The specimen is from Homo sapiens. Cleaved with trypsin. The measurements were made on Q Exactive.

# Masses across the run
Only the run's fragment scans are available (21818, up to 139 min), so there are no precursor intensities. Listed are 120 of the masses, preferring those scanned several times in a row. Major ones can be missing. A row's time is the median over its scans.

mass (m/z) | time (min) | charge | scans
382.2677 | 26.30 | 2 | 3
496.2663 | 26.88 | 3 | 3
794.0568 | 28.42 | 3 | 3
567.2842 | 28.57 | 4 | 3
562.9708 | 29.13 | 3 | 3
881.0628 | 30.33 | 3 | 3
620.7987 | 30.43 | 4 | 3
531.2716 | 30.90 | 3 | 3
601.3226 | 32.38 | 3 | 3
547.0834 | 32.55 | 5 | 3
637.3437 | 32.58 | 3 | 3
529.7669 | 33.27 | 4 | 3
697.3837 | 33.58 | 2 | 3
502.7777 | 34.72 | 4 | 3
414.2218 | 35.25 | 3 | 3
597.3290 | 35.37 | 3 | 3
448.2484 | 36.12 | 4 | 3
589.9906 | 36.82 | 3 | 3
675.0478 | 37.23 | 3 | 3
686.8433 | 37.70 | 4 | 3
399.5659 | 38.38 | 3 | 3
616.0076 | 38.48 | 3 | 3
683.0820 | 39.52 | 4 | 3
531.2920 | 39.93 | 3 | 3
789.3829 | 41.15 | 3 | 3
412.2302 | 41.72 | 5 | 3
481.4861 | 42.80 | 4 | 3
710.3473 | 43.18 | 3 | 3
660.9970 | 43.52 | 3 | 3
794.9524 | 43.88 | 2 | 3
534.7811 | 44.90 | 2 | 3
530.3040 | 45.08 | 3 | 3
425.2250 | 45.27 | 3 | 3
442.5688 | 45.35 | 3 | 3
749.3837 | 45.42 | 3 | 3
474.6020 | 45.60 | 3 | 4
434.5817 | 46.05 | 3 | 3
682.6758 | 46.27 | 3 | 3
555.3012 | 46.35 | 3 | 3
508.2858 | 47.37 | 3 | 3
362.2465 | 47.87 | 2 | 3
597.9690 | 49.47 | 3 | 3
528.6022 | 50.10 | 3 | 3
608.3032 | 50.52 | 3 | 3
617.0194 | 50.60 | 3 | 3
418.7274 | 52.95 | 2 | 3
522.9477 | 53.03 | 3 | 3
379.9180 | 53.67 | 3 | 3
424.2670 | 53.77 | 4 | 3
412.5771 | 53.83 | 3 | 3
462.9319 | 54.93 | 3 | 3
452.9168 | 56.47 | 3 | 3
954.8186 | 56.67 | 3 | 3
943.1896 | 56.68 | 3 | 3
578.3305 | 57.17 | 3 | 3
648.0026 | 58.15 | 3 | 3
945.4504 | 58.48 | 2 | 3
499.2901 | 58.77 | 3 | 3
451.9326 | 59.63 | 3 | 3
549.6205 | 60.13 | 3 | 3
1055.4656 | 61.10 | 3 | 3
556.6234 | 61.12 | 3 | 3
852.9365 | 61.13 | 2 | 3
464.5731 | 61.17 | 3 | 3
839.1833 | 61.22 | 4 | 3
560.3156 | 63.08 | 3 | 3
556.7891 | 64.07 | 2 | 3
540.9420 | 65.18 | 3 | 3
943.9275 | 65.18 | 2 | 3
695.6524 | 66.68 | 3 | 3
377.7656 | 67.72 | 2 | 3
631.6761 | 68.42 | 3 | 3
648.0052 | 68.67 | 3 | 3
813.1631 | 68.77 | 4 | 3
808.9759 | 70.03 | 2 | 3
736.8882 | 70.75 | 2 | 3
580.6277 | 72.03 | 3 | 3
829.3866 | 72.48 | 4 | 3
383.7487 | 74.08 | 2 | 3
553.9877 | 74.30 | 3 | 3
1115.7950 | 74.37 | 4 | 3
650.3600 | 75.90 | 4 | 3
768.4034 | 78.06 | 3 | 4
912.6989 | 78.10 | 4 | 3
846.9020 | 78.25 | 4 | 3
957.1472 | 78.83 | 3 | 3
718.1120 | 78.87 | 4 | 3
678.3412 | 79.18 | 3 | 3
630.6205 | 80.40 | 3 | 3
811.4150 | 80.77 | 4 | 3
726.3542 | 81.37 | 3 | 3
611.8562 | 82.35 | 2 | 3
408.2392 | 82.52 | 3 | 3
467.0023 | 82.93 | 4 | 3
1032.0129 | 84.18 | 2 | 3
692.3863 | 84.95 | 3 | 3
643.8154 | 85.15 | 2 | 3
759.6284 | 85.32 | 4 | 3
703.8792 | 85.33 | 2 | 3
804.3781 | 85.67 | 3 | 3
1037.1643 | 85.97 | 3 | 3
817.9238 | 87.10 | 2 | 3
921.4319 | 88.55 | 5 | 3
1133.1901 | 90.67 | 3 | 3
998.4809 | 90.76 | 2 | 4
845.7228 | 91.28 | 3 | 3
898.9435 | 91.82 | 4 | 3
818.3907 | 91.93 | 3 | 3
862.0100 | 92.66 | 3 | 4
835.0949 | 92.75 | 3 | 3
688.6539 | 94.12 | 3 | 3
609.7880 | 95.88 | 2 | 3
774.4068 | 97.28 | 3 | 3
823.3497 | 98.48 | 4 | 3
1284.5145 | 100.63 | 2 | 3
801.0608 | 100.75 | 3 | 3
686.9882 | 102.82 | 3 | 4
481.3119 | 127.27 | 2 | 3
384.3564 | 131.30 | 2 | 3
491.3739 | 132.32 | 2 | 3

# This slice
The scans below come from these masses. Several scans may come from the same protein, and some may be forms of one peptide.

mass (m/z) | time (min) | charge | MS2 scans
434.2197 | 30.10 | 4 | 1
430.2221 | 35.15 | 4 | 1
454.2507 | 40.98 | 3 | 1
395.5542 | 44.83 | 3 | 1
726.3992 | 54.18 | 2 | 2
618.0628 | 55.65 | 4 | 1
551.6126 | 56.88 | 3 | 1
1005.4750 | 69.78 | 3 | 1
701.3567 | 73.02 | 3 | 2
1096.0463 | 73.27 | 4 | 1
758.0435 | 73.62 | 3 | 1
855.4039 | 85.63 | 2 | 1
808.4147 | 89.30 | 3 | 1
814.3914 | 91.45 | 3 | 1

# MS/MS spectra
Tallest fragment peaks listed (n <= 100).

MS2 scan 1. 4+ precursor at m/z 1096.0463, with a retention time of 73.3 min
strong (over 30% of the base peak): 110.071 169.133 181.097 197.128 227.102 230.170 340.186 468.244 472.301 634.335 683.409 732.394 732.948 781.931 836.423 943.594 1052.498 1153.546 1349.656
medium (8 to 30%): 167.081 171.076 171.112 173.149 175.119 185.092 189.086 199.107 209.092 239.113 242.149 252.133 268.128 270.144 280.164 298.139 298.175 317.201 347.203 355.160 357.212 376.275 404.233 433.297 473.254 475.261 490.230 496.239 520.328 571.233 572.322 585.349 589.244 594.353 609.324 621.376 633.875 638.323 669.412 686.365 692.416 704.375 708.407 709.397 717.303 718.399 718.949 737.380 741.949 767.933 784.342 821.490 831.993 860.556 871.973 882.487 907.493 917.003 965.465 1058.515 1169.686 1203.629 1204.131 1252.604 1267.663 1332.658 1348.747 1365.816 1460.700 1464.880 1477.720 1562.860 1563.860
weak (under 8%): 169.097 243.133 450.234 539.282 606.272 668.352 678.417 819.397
Fragment assignments: 230.170 [intact tag] | 110.071 [H immonium] | 784.342 [b5] | 686.365 [b5-H3PO4] | 708.407 [y5] | 1348.747 [y11] | 1204.131 [y18^2+ isotope] | 473.254 [b3-H3PO4] | 317.201 [b1] | 572.322 [b4-H3PO4] | 821.490 [y6] | 520.328 [y3] | 404.233 [b2] | 882.487 [b7-H3PO4] | 1203.629 [y18^2+] | 433.297 [y2] | 621.376 [y4] | 376.275 [y1] | 571.233 [b3]
Possible identities: {"[TMT6plex]-SSS[Phospho]VNPVLEETHEGEAPGC[Carbamidomethyl]EEQK[TMT6plex]PTSEILSTSGK[TMT6plex]": 0.85}
From: Thiamine transporter 2 (SLC19A3, Q9BZV2)

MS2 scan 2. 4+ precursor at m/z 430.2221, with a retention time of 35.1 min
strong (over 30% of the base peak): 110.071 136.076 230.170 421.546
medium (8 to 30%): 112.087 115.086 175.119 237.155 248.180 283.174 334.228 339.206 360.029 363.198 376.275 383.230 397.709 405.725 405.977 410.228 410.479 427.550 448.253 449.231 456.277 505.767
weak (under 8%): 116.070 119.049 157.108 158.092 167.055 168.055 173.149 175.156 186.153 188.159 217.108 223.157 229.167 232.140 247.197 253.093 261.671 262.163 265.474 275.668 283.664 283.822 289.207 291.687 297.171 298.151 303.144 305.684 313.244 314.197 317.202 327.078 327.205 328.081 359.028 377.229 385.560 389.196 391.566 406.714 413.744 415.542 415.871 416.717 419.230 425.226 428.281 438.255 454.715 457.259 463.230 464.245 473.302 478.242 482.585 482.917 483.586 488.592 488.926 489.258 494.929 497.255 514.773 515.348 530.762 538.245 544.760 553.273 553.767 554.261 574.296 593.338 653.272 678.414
Fragment assignments: 230.170 [intact tag] | 110.071 [H immonium] | 136.076 [Y immonium] | 376.275 [y1] | 363.198 [b4^2+] | 405.725 [precursor-H3PO4^4+] | 112.087 [R-NH3 immonium] | 505.767 [y6-H3PO4^2+] | 397.709 [b5-H3PO4^2+] | 237.155 [b2^2+] | 456.277 [b2-NH3] | 405.977 [precursor-H3PO4^4+ isotope] | 448.253 [y5-H3PO4^2+] | 515.348 [y2-NH3] | 463.230 [b6-H3PO4^2+] | 473.302 [b2] | 678.414 [y3-NH3] | 297.171 [b3-NH3^2+] | 317.202 [b1] | 413.744 [y4^2+] | 544.760 [b7-H3PO4^2+] | 289.207 [a1] | 574.296 [y7-H3PO4^2+] | 305.684 [b3^2+] | 593.338 [b3-NH3]
Possible identities: {"[TMT6plex]-SRHDS[Phospho]MYRK[TMT6plex]": 0.99}
From: DCN1-like protein 4 (DCUN1D4, Q92564)

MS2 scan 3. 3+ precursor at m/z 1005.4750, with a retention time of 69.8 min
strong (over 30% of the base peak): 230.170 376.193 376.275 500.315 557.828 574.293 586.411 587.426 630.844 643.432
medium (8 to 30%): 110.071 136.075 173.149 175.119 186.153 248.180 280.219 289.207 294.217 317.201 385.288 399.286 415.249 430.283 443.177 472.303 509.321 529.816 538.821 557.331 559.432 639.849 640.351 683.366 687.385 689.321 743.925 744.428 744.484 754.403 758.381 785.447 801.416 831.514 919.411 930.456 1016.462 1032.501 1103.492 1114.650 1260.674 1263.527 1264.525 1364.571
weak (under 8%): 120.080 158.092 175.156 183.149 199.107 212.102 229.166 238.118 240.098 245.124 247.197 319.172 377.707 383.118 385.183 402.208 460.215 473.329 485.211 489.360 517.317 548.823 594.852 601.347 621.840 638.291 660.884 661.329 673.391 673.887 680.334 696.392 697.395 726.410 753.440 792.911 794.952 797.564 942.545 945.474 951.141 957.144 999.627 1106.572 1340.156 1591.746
Fragment assignments: none made
Possible identities: no confident match

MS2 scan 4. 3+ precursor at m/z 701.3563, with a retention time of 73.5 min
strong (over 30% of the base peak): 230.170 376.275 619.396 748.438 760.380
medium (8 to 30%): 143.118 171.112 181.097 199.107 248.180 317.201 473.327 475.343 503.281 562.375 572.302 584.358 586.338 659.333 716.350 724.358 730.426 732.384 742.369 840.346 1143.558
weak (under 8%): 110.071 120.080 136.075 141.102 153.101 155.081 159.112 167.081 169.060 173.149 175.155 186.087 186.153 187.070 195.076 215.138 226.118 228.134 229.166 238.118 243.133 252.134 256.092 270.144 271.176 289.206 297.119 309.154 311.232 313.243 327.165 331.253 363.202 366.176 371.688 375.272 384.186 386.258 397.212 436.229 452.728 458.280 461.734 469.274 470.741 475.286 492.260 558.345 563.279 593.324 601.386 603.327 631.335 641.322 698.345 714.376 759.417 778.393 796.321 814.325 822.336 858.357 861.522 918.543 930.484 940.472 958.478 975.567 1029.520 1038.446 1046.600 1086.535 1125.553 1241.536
Fragment assignments: 376.275 [y1] | 619.396 [y4] | 230.170 [intact tag] | 748.438 [y5] | 760.380 [b5-H3PO4] | 181.097 [internal-TP-H2O] | 475.343 [y2] | 562.375 [y3] | 572.302 [b3-H3PO4] | 659.333 [b4-H3PO4] | 171.112 [internal-GI] | 840.346 [b5-H2O] | 317.201 [b1] | 1143.558 [b10-H3PO4] | 143.118 [internal-GI-CO] | 730.426 [y5-H2O] | 199.107 [internal-TP] | 503.281 [b2] | 858.357 [b5] | 252.134 [internal-PTA-H2O] | 958.478 [b7-H3PO4] | 601.386 [y4-H2O] | 327.165 [internal-PTAG] | 169.060 [internal-EG-H2O] | 1086.535 [b9-H3PO4] | 228.134 [internal-GGI] | 475.286 [a2] | 975.567 [y8] | 384.186 [internal-PTAGG] | 918.543 [y7] | 270.144 [internal-PTA] | 1241.536 [b10] | 1029.520 [b8-H3PO4] | 186.087 [internal-AGG] | 861.522 [y6] | 289.206 [a1] | 215.138 [internal-IE-CO] | 243.133 [internal-IE] | 1038.446 [b7-H2O] | 187.070 [internal-EG] | 1046.600 [y9]
Possible identities: {"[TMT6plex]-SWS[Phospho]STPTAGGIEGSVK[TMT6plex]": 0.80, "[TMT6plex]-SWSST[Phospho]PTAGGIEGSVK[TMT6plex]": 0.10, "[TMT6plex]-SWSS[Phospho]TPTAGGIEGSVK[TMT6plex]": 0.10}
From: CAP-Gly domain-containing linker protein 4 (CLIP4, Q8N3C7)

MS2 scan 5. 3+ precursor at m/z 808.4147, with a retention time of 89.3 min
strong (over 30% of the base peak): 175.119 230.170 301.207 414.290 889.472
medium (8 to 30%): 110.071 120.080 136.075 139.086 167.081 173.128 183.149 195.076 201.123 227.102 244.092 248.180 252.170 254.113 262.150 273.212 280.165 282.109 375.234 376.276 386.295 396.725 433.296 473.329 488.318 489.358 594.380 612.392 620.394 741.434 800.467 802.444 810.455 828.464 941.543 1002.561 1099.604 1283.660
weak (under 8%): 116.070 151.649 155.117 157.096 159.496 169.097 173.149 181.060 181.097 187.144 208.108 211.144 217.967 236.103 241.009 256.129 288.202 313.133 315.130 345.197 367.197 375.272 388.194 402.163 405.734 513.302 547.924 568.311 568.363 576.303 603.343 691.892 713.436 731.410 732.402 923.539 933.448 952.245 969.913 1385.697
Fragment assignments: 414.290 [b2] | 230.170 [intact tag] | 301.207 [b1] | 889.472 [y8] | 175.119 [y1] | 488.318 [y4] | 828.464 [b6] | 741.434 [b5] | 183.149 [internal-IP-CO] | 810.455 [b6-H2O] | 386.295 [a2] | 802.444 [y7] | 612.392 [b4] | 594.380 [b4-H2O] | 273.212 [a1] | 262.150 [y2] | 1099.604 [y10] | 375.234 [y3] | 201.123 [internal-SI] | 1283.660 [y12-H3PO4] | 244.092 [internal-QD] | 941.543 [b7] | 800.467 [a6] | 1002.561 [y9] | 173.128 [internal-SI-CO] | 731.410 [y6] | 211.144 [internal-IP] | 603.343 [y5] | 713.436 [a5] | 402.163 [internal-SAQD] | 923.539 [b7-H2O] | 315.130 [internal-AQD]
Possible identities: {"[TMT6plex]-AIPTESITDS[Phospho]PISAQDLLSR": 0.95}
From: Zinc finger protein 282 (ZNF282, Q9UDV7)

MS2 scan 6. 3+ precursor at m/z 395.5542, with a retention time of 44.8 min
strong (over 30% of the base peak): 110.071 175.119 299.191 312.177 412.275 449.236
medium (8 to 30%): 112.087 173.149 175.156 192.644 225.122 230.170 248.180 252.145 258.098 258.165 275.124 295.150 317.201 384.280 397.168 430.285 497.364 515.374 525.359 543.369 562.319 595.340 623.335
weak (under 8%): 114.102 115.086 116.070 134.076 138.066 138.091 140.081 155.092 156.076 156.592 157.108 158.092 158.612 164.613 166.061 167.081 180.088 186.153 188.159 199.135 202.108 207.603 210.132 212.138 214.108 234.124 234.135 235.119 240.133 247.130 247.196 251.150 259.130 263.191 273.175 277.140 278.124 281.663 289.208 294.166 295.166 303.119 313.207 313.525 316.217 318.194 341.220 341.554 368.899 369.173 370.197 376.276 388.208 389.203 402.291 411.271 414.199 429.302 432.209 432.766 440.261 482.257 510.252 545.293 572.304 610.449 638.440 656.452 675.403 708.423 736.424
Fragment assignments: 110.071 [H immonium] | 412.275 [b2-H3PO4] | 175.119 [y1] | 312.177 [y2] | 449.236 [y3] | 230.170 [intact tag] | 397.168 [b1] | 525.359 [b3-H3PO4] | 225.122 [y3^2+] | 275.124 [internal-HH] | 562.319 [y4] | 295.150 [y2-NH3] | 595.340 [a3] | 112.087 [R-NH3 immonium] | 623.335 [b3] | 294.166 [y2-H2O] | 432.209 [y3-NH3] | 158.092 [y1-NH3] | 638.440 [b4-H3PO4] | 251.150 [internal-IH] | 675.403 [y5] | 247.130 [internal-HH-CO] | 510.252 [b2] | 157.108 [y1-H2O] | 281.663 [y4^2+] | 482.257 [a2] | 156.592 [y2^2+] | 369.173 [a1] | 388.208 [internal-IHH] | 545.293 [y4-NH3] | 708.423 [a4] | 736.424 [b4]
Possible identities: {"[TMT6plex]-S[Phospho]LIIHHR": 0.85, "[TMT6plex]-S[Phospho]LLLHHR": 0.15}
From: Zinc finger protein 282 (ZNF282, Q9UDV7) (or a close relative)

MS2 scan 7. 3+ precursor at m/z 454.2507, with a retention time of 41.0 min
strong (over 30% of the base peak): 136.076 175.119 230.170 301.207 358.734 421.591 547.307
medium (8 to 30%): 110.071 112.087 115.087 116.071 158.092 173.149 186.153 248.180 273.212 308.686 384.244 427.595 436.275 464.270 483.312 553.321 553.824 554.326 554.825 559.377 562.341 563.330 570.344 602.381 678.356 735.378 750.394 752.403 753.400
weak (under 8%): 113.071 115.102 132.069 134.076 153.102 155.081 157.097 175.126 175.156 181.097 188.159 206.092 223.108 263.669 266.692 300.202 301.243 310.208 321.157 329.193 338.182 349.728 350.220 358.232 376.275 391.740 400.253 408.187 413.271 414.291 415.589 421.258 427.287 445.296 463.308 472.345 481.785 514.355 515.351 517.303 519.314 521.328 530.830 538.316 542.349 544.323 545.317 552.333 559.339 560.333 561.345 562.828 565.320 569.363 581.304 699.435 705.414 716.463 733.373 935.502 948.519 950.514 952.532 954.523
Fragment assignments: 230.170 [intact tag] | 547.307 [b3-H3PO4] | 358.734 [y4^2+] | 175.119 [y1] | 421.591 [precursor-H3PO4^3+] | 136.076 [Y immonium] | 301.207 [b1] | 464.270 [b2] | 158.092 [y1-NH3] | 273.212 [a1] | 602.381 [y3-NH3] | 112.087 [R-NH3 immonium] | 436.275 [a2] | 350.220 [y4-NH3^2+] | 349.728 [y4-H2O^2+] | 542.349 [internal-PSK[TMT6plex]] | 481.785 [y6-H3PO4^2+] | 266.692 [y2^2+] | 699.435 [y4-NH3] | 716.463 [y4] | 515.351 [y2-NH3] | 310.208 [y3^2+] | 400.253 [y5-H3PO4^2+]
Possible identities: {"[TMT6plex]-AYT[Phospho]PSK[TMT6plex]R": 0.99}
From: PH-interacting protein (PHIP, Q8WWQ0)

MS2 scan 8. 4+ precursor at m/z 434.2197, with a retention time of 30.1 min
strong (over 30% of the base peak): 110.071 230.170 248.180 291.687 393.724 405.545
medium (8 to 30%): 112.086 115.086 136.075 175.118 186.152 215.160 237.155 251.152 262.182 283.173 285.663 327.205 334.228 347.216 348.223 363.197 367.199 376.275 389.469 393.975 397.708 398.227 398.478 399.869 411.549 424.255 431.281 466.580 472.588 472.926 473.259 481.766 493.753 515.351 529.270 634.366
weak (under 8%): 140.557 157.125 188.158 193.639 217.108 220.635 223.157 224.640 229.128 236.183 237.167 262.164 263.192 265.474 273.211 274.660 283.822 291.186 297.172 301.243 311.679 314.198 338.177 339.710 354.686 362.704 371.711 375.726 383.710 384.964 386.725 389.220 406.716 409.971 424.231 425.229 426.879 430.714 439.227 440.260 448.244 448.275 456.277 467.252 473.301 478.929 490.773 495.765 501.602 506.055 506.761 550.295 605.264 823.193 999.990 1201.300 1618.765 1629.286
Relative to scan 2, this peptide measures about 15.99 Da heavier. Recurring here: that scan's b2, b2^2+, b4^2+ and y1.
Fragment assignments: 230.170 [intact tag] | 110.071 [H immonium] | 136.075 [Y immonium] | 376.275 [y1] | 363.197 [b4^2+] | 397.708 [b5-H3PO4^2+] | 515.351 [y2-NH3] | 237.155 [b2^2+] | 348.223 [y3^2+] | 112.086 [R-NH3 immonium] | 456.277 [b2-NH3] | 297.172 [b3-NH3^2+] | 339.710 [y3-NH3^2+] | 473.301 [b2] | 354.686 [b4-NH3^2+]
Possible identities: {"[TMT6plex]-SRHDS[Phospho]M[Oxidation]YRK[TMT6plex]": 0.90, "[TMT6plex]-SRHDSM[Oxidation]Y[Phospho]RK[TMT6plex]": 0.05}
From: DCN1-like protein 4 (DCUN1D4, Q92564)

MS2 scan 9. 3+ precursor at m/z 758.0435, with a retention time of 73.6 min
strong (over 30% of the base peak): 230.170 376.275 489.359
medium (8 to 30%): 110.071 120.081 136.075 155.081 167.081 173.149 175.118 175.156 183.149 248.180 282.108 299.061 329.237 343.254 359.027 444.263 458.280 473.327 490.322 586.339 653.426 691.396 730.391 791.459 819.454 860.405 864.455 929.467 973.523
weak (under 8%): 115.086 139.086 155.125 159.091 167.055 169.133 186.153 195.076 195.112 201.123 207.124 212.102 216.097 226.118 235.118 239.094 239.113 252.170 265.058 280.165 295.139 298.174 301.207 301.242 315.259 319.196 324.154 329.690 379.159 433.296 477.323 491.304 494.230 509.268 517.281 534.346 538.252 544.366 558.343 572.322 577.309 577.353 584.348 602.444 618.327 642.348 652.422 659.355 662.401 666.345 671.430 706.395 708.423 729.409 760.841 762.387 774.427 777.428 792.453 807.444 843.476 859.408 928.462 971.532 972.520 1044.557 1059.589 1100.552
Fragment assignments: 230.170 [intact tag] | 376.275 [y1] | 819.454 [b5] | 120.081 [F immonium] | 343.254 [b1] | 691.396 [b4] | 864.455 [y6] | 791.459 [a5] | 490.322 [b2] | 577.353 [b3] | 777.428 [y5] | 491.304 [y2] | 280.165 [internal-PIS-H2O] | 315.259 [a1] | 1100.552 [b8-H3PO4] | 706.395 [y4] | 298.174 [internal-PIS]
Possible identities: {"[TMT6plex]-IFSNQPDS[Phospho]PISASQDK[TMT6plex]": 0.98}
From: Nephrocystin-4 (NPHP4, O75161)

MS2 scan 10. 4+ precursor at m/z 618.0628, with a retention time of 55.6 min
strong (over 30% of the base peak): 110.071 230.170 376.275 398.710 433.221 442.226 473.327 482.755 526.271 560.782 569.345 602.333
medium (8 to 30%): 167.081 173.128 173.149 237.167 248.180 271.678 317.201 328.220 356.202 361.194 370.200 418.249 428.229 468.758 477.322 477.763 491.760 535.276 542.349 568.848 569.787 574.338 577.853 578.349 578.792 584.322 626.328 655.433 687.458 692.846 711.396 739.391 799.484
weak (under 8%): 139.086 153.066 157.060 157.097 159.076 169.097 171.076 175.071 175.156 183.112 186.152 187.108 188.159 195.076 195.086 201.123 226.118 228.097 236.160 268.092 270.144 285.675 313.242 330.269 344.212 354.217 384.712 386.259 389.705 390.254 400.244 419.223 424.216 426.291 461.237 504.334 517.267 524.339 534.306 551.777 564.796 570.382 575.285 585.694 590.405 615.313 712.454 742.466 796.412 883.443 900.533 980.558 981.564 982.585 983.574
Fragment assignments: 473.327 [y2] | 230.170 [intact tag] | 376.275 [y1] | 110.071 [H immonium] | 442.226 [b7^2+] | 602.333 [b4] | 398.710 [b6^2+] | 433.221 [b7-H2O^2+] | 526.271 [b9-H2O^2+] | 482.755 [b8-H2O^2+] | 569.787 [b10-H2O^2+] | 370.200 [b5^2+] | 237.167 [y2^2+] | 418.249 [b2] | 491.760 [b8^2+] | 542.349 [y3-H3PO4] | 584.322 [b4-H2O] | 655.433 [y4-H3PO4] | 535.276 [b9^2+] | 739.391 [b5] | 361.194 [b5-H2O^2+] | 799.484 [y6-H3PO4] | 271.678 [y3-H3PO4^2+] | 574.338 [a4] | 626.328 [b11-H2O^2+] | 173.128 [internal-SL-CO] | 711.396 [a5] | 317.201 [b1] | 328.220 [y4-H3PO4^2+] | 578.792 [b10^2+] | 883.443 [b7] | 159.076 [internal-TG] | 183.112 [internal-SL-H2O] | 742.466 [y5-H3PO4] | 201.123 [internal-SL] | 157.060 [internal-SS-H2O] | 796.412 [b6] | 390.254 [a2] | 900.533 [y7-H3PO4] | 389.705 [b6-H2O^2+] | 195.086 [internal-HG] | 175.071 [internal-SS] | 169.097 [internal-SV-H2O] | 187.108 [internal-SV]
Possible identities: {"[TMT6plex]-STPSHGSVSSLNSTGSLS[Phospho]PK[TMT6plex] as its M+1 isotope": 0.95}
From: Epidermal growth factor receptor substrate 15-like 1 (EPS15L1, Q9UBC2)

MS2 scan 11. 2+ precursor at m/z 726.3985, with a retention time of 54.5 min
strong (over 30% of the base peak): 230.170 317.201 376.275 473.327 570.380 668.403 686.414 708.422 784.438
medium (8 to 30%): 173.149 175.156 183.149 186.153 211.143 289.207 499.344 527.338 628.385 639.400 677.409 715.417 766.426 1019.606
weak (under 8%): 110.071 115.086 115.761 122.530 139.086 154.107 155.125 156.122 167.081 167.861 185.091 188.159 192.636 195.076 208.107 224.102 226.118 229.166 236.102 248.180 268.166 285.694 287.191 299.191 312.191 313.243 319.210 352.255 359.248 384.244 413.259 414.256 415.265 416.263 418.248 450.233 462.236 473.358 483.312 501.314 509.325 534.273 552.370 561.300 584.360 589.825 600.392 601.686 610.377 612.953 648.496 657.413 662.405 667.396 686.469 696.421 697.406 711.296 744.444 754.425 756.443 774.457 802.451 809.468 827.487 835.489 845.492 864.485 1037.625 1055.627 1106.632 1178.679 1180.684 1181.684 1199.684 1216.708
Fragment assignments: 230.170 [intact tag] | 570.380 [y3] | 376.275 [y1] | 317.201 [b1] | 473.327 [y2] | 784.438 [b6-H3PO4] | 289.207 [a1] | 628.385 [b4] | 527.338 [b3] | 677.409 [precursor-H3PO4^2+] | 183.149 [internal-PI-CO] | 639.400 [y4-H3PO4] | 499.344 [a3] | 211.143 [internal-PI] | 715.417 [b5] | 552.370 [y3-H2O] | 312.191 [internal-PIT] | 600.392 [a4] | 414.256 [b2] | 610.377 [b4-H2O] | 359.248 [y1-NH3] | 697.406 [b5-H2O] | 1037.625 [y8-H3PO4] | 509.325 [b3-H2O] | 827.487 [y6-H3PO4]
Possible identities: {"[TMT6plex]-SPITSS[Phospho]PPK[TMT6plex]": 0.95}
From: Protein lin-52 homolog (LIN52, Q52LA3)

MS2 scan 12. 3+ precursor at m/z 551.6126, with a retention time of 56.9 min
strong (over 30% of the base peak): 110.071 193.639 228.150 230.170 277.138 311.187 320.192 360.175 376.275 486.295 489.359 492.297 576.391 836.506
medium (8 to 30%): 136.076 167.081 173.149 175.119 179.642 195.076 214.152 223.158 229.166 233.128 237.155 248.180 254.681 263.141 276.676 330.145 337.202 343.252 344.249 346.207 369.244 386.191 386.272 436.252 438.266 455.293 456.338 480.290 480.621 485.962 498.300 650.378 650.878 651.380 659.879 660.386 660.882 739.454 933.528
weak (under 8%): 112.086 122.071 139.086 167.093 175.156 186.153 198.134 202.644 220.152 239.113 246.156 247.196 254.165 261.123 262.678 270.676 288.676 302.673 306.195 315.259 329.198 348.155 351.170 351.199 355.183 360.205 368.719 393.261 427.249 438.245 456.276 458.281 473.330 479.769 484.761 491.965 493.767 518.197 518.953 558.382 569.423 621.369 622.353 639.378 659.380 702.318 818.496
Fragment assignments: 230.170 [intact tag] | 360.175 [b4-H3PO4^2+] | 576.391 [y3] | 376.275 [y1] | 228.150 [b2-H3PO4^2+] | 836.506 [y5] | 489.359 [y2] | 277.138 [b2^2+] | 193.639 [b1^2+] | 739.454 [y4] | 455.293 [b2-H3PO4] | 276.676 [b3-H3PO4^2+] | 136.076 [Y immonium] | 386.272 [b1] | 330.145 [internal-PYS-H2O] | 348.155 [internal-PYS] | 558.382 [y3-H2O] | 112.086 [R-NH3 immonium] | 518.953 [precursor-H3PO4^3+] | 818.496 [y5-H2O]
Possible identities: {"[TMT6plex]-RS[Phospho]PS[Phospho]PYSLK[TMT6plex]": 0.99}
From: Bromodomain and PHD finger-containing protein 3 (BRPF3, Q9ULD4)

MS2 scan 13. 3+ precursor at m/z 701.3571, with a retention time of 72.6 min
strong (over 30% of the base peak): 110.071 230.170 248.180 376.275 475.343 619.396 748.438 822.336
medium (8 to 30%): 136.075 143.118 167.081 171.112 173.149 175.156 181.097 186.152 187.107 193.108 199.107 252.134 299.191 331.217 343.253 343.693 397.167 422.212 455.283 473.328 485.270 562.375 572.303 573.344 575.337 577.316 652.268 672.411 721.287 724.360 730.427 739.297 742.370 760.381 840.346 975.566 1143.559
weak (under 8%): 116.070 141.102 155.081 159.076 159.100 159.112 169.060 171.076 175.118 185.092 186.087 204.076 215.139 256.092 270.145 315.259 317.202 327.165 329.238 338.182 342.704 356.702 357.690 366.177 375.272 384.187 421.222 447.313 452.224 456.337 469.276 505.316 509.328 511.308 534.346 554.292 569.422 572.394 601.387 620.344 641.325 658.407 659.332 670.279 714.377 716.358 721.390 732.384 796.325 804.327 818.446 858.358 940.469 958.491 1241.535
Fragment assignments: 376.275 [y1] | 230.170 [intact tag] | 619.396 [y4] | 748.438 [y5] | 475.343 [y2] | 652.268 [b3-H2O] | 562.375 [y3] | 840.346 [b5-H2O] | 760.381 [b5-H3PO4] | 397.167 [b1] | 485.270 [b2-H3PO4] | 730.427 [y5-H2O] | 1143.559 [b10-H3PO4] | 252.134 [internal-PTA-H2O] | 739.297 [b4-H2O] | 572.303 [b3-H3PO4] | 975.566 [y8] | 659.332 [b4-H3PO4] | 1241.535 [b10] | 327.165 [internal-PTAG] | 670.279 [b3] | 601.387 [y4-H2O] | 270.145 [internal-PTA] | 186.087 [internal-AGG] | 384.187 [internal-PTAGG] | 858.358 [b5]
Possible identities: {"[TMT6plex]-S[Phospho]WSSTPTAGGIEGSVK[TMT6plex]": 0.95}
From: CAP-Gly domain-containing linker protein 4 (CLIP4, Q8N3C7)

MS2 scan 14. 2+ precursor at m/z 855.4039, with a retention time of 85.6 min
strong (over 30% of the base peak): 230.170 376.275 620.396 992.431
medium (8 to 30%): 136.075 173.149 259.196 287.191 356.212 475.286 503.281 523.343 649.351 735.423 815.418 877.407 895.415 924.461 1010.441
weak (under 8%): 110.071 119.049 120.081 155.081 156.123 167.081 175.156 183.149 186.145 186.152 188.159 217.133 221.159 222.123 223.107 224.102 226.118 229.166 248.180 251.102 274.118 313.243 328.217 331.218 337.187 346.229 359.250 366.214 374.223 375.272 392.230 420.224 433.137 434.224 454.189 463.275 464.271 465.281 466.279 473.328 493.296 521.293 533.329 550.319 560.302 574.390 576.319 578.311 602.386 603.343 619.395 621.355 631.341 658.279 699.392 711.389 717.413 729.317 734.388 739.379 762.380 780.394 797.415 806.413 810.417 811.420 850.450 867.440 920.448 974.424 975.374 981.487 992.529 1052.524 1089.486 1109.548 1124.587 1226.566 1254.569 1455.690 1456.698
Fragment assignments: 620.396 [y3] | 230.170 [intact tag] | 376.275 [y1] | 992.431 [b8-H3PO4] | 356.212 [b2-H3PO4] | 287.191 [b1] | 877.407 [b7-H3PO4] | 523.343 [y2] | 259.196 [a1] | 503.281 [b3-H3PO4] | 735.423 [y4] | 806.413 [precursor-H3PO4^2+] | 560.302 [b4-H3PO4] | 631.341 [b5-H3PO4] | 762.380 [b6-H3PO4] | 602.386 [y3-H2O] | 850.450 [y5] | 729.317 [b5] | 981.487 [y6] | 1109.548 [y8] | 120.081 [F immonium] | 454.189 [b2] | 717.413 [y4-H2O] | 1052.524 [y7] | 359.250 [y1-NH3] | 433.137 [internal-AMDD] | 975.374 [b7] | 1089.486 [b9-H3PO4] | 658.279 [b4]
Possible identities: {"[TMT6plex]-GS[Phospho]FGAMDDPFK[TMT6plex]": 0.99}
From: Epidermal growth factor receptor substrate 15-like 1 (EPS15L1, Q9UBC2)

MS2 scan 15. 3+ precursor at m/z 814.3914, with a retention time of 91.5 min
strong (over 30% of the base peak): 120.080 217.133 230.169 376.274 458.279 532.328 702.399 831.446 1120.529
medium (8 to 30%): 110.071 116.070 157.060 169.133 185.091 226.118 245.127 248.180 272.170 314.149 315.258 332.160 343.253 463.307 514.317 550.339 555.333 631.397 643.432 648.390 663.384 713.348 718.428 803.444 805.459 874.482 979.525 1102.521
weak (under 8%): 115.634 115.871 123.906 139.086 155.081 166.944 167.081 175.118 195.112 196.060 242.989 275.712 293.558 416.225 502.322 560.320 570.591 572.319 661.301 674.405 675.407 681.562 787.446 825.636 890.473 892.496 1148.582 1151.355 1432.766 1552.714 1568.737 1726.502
Fragment assignments: 458.279 [b2] | 230.169 [intact tag] | 1120.529 [b8] | 120.080 [F immonium] | 217.133 [internal-PF-CO] | 532.328 [y3-H3PO4] | 702.399 [b4] | 831.446 [b5] | 376.274 [y1] | 718.428 [y5-H3PO4] | 245.127 [internal-PF] | 631.397 [y4-H3PO4] | 805.459 [y6-H3PO4] | 979.525 [y8-H3PO4] | 343.253 [b1] | 332.160 [internal-PFS] | 463.307 [y2] | 803.444 [a5] | 315.258 [a1] | 314.149 [internal-PFS-H2O] | 713.348 [y12-H3PO4^2+] | 1102.521 [b8-H2O] | 555.333 [b3] | 892.496 [y7-H3PO4] | 674.405 [a4]
Possible identities: {"[TMT6plex]-LDPFESSDPFSSSSVS[Phospho]SK[TMT6plex]": 0.70, "[TMT6plex]-LDPFESSDPFSSSS[Phospho]VSSK[TMT6plex]": 0.20}
From: Epidermal growth factor receptor substrate 15-like 1 (EPS15L1, Q9UBC2)

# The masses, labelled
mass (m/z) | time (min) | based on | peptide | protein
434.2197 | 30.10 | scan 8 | [TMT6plex]-SRHDS[Phospho]M[Oxidation]YRK[TMT6plex] (site uncertain) | DCUN1D4
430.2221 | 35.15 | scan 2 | [TMT6plex]-SRHDS[Phospho]MYRK[TMT6plex] | DCUN1D4
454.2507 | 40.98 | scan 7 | [TMT6plex]-AYT[Phospho]PSK[TMT6plex]R | PHIP
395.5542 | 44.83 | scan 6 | [TMT6plex]-S[Phospho]LIIHHR | ZNF282 (or a close relative)
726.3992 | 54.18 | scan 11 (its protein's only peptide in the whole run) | [TMT6plex]-SPITSS[Phospho]PPK[TMT6plex] | LIN52 (rests on one peptide)
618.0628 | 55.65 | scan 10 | [TMT6plex]-STPSHGSVSSLNSTGSLS[Phospho]PK[TMT6plex] as its M+1 isotope | EPS15L1
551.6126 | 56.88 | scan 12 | [TMT6plex]-RS[Phospho]PS[Phospho]PYSLK[TMT6plex] | BRPF3
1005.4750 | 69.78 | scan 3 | not assigned | -
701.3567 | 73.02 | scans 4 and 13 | [TMT6plex]-S[Phospho]WSSTPTAGGIEGSVK[TMT6plex] | CLIP4
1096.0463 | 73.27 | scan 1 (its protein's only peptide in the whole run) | [TMT6plex]-SSS[Phospho]VNPVLEETHEGEAPGC[Carbamidomethyl]EEQK[TMT6plex]PTSEILSTSGK[TMT6plex] | SLC19A3 (rests on one peptide)
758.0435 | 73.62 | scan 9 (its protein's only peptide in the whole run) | [TMT6plex]-IFSNQPDS[Phospho]PISASQDK[TMT6plex] | NPHP4 (rests on one peptide)
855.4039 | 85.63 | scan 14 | [TMT6plex]-GS[Phospho]FGAMDDPFK[TMT6plex] | EPS15L1
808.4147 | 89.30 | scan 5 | [TMT6plex]-AIPTESITDS[Phospho]PISAQDLLSR | ZNF282
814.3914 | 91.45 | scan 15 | [TMT6plex]-LDPFESSDPFSSSSVS[Phospho]SK[TMT6plex] (site uncertain) | EPS15L1

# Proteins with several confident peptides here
- Scans 5 and 6: 2 peptides of Zinc finger protein 282 (ZNF282, Q9UDV7). These scans cover residues 310-329 and 532-538 of its 671 residues. 1 of the peptides could also come from a close relative.
- Scans 10, 14 and 15: 3 peptides of Epidermal growth factor receptor substrate 15-like 1 (EPS15L1, Q9UBC2). These scans cover residues 238-257, 592-602 and 702-719 of its 864 residues.